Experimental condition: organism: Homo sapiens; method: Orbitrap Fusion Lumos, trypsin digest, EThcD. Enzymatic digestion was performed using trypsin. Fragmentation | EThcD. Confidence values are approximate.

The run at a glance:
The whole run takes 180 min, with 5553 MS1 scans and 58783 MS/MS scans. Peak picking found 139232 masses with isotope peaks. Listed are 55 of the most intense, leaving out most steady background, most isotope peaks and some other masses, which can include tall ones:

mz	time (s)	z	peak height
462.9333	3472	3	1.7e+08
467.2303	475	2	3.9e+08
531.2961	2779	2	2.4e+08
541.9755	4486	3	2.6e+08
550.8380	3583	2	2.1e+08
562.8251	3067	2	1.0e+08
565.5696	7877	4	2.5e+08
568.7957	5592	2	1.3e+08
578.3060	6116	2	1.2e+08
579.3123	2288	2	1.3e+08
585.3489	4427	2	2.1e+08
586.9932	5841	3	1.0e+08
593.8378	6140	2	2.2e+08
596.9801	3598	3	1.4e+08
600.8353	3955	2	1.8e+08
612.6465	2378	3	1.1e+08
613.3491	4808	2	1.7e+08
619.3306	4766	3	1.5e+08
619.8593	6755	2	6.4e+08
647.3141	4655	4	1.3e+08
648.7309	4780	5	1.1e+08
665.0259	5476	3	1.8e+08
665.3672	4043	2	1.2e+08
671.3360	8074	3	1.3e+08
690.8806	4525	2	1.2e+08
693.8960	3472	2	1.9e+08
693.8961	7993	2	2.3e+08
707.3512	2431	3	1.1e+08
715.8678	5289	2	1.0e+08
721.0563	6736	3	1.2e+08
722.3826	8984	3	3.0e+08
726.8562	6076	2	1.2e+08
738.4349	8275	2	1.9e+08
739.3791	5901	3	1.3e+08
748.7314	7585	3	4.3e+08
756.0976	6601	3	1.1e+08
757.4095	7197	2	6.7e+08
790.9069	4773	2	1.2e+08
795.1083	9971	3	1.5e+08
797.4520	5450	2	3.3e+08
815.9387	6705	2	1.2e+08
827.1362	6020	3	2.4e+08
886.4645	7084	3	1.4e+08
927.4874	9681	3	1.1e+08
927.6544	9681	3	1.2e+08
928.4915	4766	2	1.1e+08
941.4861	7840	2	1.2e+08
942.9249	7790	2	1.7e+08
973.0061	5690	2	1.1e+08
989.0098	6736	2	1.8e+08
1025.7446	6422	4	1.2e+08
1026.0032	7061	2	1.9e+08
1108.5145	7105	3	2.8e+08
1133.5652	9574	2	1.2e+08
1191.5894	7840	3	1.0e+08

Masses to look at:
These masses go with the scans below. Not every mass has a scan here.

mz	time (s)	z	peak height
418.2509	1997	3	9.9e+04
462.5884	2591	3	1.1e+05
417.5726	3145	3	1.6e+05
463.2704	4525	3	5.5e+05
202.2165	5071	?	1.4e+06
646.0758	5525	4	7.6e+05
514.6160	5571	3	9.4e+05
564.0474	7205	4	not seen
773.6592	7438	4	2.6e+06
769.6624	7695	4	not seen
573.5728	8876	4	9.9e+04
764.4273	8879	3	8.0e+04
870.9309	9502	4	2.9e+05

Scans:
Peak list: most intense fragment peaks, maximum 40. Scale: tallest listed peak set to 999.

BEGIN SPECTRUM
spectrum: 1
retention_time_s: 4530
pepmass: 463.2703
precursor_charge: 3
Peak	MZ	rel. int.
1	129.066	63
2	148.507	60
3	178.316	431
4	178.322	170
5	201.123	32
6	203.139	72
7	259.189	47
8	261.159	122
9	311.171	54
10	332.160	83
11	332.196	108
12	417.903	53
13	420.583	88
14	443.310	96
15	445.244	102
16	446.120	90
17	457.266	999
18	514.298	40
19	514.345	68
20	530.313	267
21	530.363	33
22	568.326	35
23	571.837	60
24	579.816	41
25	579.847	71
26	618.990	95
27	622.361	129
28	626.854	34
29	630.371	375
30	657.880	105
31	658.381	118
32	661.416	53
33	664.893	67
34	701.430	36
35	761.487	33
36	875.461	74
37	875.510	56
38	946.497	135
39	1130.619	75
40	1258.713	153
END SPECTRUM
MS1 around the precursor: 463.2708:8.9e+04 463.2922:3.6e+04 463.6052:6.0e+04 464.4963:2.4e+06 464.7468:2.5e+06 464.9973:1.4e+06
Assignment: GATVPADVFAAIKK
Confidence in the match: 0.99
Could also be: none found
Peak annotations:
530.363	y5
530.313	y10++
579.847	y11++
630.371	y12++
420.583	y12+++
259.189	z2
443.310	z4
514.345	z5
661.416	z6
875.510	z8
571.837	z11++
622.361	z12++
657.880	z13++
129.066	b2
514.298	c6
875.461	c9
946.497	c10
1130.619	c12
1258.713	c13
761.487	z7+H
311.171	b4-H2O
457.266	p-H2O+++
201.123	int. TV
658.381	z13++ M+1

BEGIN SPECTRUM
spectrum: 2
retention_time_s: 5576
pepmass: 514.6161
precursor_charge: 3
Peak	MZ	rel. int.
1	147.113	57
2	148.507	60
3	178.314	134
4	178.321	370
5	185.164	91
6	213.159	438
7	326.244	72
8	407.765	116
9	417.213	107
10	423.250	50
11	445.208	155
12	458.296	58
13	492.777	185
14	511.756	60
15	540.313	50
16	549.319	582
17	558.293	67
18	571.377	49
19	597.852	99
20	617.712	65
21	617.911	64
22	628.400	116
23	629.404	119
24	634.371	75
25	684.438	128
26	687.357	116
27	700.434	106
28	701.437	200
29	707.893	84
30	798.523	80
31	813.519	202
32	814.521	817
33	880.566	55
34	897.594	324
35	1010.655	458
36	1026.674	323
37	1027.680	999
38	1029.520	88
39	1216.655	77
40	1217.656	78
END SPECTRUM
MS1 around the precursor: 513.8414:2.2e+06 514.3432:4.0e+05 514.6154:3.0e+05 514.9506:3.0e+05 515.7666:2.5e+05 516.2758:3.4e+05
Assignment: (pyro)-QM(ox)LGLDALGLLKDR
Confidence in the match: 0.85
Could also be: another sequence or form (0.15)
Peak annotations:
701.437	y6
814.521	y7
407.765	y7++
628.400	z5
492.777	z9++
549.319	z10++
634.371	z12++
707.893	z13++
629.404	z5+H

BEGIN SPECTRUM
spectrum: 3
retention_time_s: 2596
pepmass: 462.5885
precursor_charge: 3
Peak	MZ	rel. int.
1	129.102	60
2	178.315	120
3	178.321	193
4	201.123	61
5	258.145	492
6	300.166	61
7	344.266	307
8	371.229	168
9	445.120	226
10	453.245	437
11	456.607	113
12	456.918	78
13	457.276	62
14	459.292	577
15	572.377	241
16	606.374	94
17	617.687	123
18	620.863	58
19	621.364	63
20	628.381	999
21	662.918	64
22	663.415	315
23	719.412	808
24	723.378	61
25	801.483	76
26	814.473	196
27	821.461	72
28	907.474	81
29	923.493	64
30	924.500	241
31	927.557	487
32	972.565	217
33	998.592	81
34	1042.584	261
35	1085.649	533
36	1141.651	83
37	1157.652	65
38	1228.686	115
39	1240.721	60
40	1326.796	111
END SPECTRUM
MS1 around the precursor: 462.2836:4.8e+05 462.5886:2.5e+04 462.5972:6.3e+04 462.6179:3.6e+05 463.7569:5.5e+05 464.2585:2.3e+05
Assignment: no reliable match

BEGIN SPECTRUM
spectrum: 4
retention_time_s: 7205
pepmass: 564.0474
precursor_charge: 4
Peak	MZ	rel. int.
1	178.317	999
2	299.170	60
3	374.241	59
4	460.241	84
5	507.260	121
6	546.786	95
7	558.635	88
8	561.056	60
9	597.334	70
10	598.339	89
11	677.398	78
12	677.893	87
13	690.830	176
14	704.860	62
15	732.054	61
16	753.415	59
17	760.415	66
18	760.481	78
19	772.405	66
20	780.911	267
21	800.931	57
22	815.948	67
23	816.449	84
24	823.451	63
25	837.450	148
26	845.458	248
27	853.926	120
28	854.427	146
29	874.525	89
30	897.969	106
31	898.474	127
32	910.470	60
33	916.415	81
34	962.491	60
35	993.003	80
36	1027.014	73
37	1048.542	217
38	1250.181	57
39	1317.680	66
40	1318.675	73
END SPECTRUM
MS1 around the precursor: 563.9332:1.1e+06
Assignment: IAEEHGFDLVDHNLVLYIR
Confidence in the match: 0.99
Could also be: none found
Peak annotations:
677.893	y11++
837.450	y14++
558.635	y14+++
760.481	z6
874.525	z7
800.931	z13++
897.969	z15++
962.491	z16++
1027.014	z17++
460.241	c4
916.415	c8
690.830	c12++
853.926	c15++
910.470	c16++
1048.542	c18++
854.427	c15++ M+1
898.474	z15++ M+1

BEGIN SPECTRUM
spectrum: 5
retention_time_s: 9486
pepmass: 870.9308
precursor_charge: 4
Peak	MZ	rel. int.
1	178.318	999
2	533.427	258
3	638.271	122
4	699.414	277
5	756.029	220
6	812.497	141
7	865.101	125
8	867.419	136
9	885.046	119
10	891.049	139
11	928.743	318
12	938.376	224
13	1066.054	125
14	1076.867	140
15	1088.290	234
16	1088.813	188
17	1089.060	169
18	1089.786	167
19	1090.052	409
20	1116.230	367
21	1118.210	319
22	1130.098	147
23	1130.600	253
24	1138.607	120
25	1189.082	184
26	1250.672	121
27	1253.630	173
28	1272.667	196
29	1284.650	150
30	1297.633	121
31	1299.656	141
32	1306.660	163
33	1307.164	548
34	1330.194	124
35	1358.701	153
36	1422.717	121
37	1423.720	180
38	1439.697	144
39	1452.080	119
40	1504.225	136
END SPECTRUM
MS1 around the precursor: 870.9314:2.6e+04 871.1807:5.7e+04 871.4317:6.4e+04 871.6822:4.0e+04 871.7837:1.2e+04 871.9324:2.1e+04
Assignment: FC(cam)QANEGNDAVKEFVAPLAALNKEWGELTMK
Confidence in the match: 0.60
Could also be: another sequence or form (0.40)
Peak annotations:
1066.054	z19++
1130.098	z20++
1272.667	z23++
1422.717	z26++
638.271	c5
938.376	c8
1189.082	c22++
1130.600	z20++ M+1

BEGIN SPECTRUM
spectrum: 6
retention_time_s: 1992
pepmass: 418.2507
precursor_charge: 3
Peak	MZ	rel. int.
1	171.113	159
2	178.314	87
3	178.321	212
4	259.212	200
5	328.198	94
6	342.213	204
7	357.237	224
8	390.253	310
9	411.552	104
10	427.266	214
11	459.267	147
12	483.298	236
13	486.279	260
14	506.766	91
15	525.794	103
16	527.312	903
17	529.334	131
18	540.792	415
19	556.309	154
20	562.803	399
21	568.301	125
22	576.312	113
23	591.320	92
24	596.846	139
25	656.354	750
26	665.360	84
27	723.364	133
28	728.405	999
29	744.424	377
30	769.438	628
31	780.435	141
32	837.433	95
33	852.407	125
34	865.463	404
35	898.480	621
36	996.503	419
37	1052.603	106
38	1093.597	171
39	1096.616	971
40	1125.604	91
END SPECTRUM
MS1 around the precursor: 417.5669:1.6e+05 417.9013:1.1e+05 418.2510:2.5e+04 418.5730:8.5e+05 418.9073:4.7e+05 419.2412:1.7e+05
Assignment: no reliable match

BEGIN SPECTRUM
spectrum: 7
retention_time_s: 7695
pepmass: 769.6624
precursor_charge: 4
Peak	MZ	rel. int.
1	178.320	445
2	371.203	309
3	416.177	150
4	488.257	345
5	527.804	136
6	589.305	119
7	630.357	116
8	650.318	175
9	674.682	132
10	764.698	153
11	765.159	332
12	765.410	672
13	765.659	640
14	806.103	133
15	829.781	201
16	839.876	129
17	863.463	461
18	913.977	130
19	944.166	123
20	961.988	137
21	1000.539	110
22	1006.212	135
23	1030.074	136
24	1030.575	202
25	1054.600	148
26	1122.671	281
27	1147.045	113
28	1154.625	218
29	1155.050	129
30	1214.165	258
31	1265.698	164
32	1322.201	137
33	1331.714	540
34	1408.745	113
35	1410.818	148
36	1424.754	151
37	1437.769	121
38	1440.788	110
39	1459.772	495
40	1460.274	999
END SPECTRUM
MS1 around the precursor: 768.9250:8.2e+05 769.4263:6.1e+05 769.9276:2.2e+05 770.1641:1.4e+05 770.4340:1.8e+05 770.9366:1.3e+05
Assignment: MIATSERPDIPVIEANANVPLLAATGNAAR
Confidence in the match: 0.90
Could also be: none found
Peak annotations:
488.257	y5
589.305	y6
1054.600	y11
527.804	y11++
1030.074	z21++
1214.165	z24++
1322.201	z26++
961.988	b18++
650.318	c6
1440.788	c13
1331.714	c26++
1459.772	c29++
765.159	p-H2O++++
765.410	p-NH3++++
765.659	p-NH3++++ M+1
1030.575	z21++ M+1
1460.274	c29++ M+1

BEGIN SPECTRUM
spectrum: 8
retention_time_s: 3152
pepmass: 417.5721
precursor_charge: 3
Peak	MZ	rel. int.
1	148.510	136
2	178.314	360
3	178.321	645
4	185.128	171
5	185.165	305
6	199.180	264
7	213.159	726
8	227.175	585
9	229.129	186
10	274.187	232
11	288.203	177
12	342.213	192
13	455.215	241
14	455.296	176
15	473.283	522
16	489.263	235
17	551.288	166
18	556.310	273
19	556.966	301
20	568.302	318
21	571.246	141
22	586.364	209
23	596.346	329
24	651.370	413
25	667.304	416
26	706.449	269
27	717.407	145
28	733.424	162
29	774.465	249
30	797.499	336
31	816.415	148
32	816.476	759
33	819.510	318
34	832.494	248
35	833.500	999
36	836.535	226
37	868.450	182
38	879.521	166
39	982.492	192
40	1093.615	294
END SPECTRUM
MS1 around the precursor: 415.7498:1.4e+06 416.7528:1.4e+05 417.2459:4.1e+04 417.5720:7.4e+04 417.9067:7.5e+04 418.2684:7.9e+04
Assignment: HYHLIVVDVR
Confidence in the match: 0.50
Could also be: another sequence or form (0.50)
Peak annotations:
274.187	y2
797.499	z7
489.263	b8++
455.215	c3
568.302	c4
879.521	c7
1093.615	c9

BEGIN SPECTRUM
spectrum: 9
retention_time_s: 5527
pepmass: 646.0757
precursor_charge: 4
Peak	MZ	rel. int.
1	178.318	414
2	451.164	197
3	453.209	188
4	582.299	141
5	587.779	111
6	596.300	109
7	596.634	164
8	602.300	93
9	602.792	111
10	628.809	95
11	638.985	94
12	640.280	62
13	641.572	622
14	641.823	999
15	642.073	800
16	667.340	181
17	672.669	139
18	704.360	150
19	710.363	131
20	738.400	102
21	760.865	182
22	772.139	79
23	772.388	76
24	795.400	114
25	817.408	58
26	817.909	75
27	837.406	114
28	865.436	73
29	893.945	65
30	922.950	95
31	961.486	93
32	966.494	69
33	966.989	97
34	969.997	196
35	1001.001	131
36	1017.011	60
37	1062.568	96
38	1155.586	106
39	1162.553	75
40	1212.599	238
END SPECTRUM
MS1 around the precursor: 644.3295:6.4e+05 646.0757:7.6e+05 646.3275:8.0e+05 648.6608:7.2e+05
Assignment: AINHERDQQFTYLGLQTLYDR
Confidence in the match: 0.99
Could also be: none found
Peak annotations:
453.209	y3
667.340	y5
795.400	y6
1062.568	z9
865.436	z14++
922.950	z15++
1001.001	z16++
837.406	b14++
893.945	b15++
596.300	b15+++
638.985	b16+++
672.669	b17+++
710.363	b18+++
582.299	c5
738.400	c6
628.809	c10++
760.865	c12++
817.408	c13++
966.494	c16++
1017.011	c17++
1212.599	c20++
641.572	p-H2O++++
641.823	p-NH3++++
596.634	b15+++ M+1
642.073	p-NH3++++ M+1
817.909	c13++ M+1
966.989	c16++ M+1

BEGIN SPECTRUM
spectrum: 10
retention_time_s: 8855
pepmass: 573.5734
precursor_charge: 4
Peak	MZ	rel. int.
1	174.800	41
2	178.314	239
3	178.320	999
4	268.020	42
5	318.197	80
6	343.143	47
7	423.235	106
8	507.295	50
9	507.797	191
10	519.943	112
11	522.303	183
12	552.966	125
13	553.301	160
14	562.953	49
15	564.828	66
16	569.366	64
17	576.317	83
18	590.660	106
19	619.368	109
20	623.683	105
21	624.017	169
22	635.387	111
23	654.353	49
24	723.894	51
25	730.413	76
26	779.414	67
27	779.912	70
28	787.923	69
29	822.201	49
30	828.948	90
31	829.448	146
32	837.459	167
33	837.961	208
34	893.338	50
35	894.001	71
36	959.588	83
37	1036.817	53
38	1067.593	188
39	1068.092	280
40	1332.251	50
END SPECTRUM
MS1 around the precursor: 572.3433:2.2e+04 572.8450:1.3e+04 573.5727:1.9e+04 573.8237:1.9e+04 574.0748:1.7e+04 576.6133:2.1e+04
Assignment: SLLAHLITHGAWEQVLVFTR
Confidence in the match: 0.90
Could also be: none found
Peak annotations:
423.235	y3
619.368	z5
522.303	b5
635.387	b6
318.197	b6++
779.414	b14++
519.943	b14+++
828.948	b15++
552.966	b15+++
590.660	b16+++
623.683	b17+++
723.894	c13++
787.923	c14++
837.459	c15++
894.001	c16++
1067.593	c19++
507.295	z4+H
553.301	b15+++ M+1
624.017	b17+++ M+1
779.912	b14++ M+1
829.448	b15++ M+1
837.961	c15++ M+1
1068.092	c19++ M+1

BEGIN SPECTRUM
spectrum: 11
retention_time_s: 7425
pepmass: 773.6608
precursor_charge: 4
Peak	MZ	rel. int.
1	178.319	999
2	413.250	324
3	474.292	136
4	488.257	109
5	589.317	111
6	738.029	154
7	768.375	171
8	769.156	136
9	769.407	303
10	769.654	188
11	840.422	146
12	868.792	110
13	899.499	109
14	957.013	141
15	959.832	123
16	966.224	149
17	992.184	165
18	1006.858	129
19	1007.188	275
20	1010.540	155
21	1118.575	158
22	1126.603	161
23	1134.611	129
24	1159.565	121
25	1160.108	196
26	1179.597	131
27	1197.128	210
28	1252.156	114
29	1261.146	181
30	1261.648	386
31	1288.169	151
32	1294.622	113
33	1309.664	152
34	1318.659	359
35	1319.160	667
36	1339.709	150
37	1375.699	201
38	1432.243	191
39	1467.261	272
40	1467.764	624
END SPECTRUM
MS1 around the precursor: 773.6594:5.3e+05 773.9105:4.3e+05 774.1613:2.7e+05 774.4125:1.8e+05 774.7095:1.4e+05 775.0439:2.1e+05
Compared with scan 7, the neutral mass is about 15.99 Da heavier. Shared peaks include scan 7's y5. Moved by the same mass, divided by the ion's charge: scan 7's c26++ to 1339.709, c29++ to 1467.764.
Assignment: M(ox)IATSERPDIPVIEANANVPLLAATGNAAR
Confidence in the match: 0.60
Could also be: another sequence or form (0.40)
Peak annotations:
488.257	y5
1252.156	b24++
1339.709	c26++
1432.243	c28++
1467.764	c29++
769.156	p-H2O++++
769.407	p-NH3++++
769.654	p-NH3++++ M+1

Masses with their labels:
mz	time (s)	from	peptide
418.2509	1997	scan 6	not assigned
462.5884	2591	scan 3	not assigned
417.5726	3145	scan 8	HYHLIVVDVR (uncertain)
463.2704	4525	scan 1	GATVPADVFAAIKK
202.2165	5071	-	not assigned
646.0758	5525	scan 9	AINHERDQQFTYLGLQTLYDR
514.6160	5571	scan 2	(pyro)-QM(ox)LGLDALGLLKDR
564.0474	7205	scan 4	IAEEHGFDLVDHNLVLYIR
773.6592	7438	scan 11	M(ox)IATSERPDIPVIEANANVPLLAATGNAAR (uncertain)
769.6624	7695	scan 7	MIATSERPDIPVIEANANVPLLAATGNAAR
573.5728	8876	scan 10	SLLAHLITHGAWEQVLVFTR
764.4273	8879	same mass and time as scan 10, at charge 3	SLLAHLITHGAWEQVLVFTR
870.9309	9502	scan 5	FC(cam)QANEGNDAVKEFVAPLAALNKEWGELTMK (uncertain)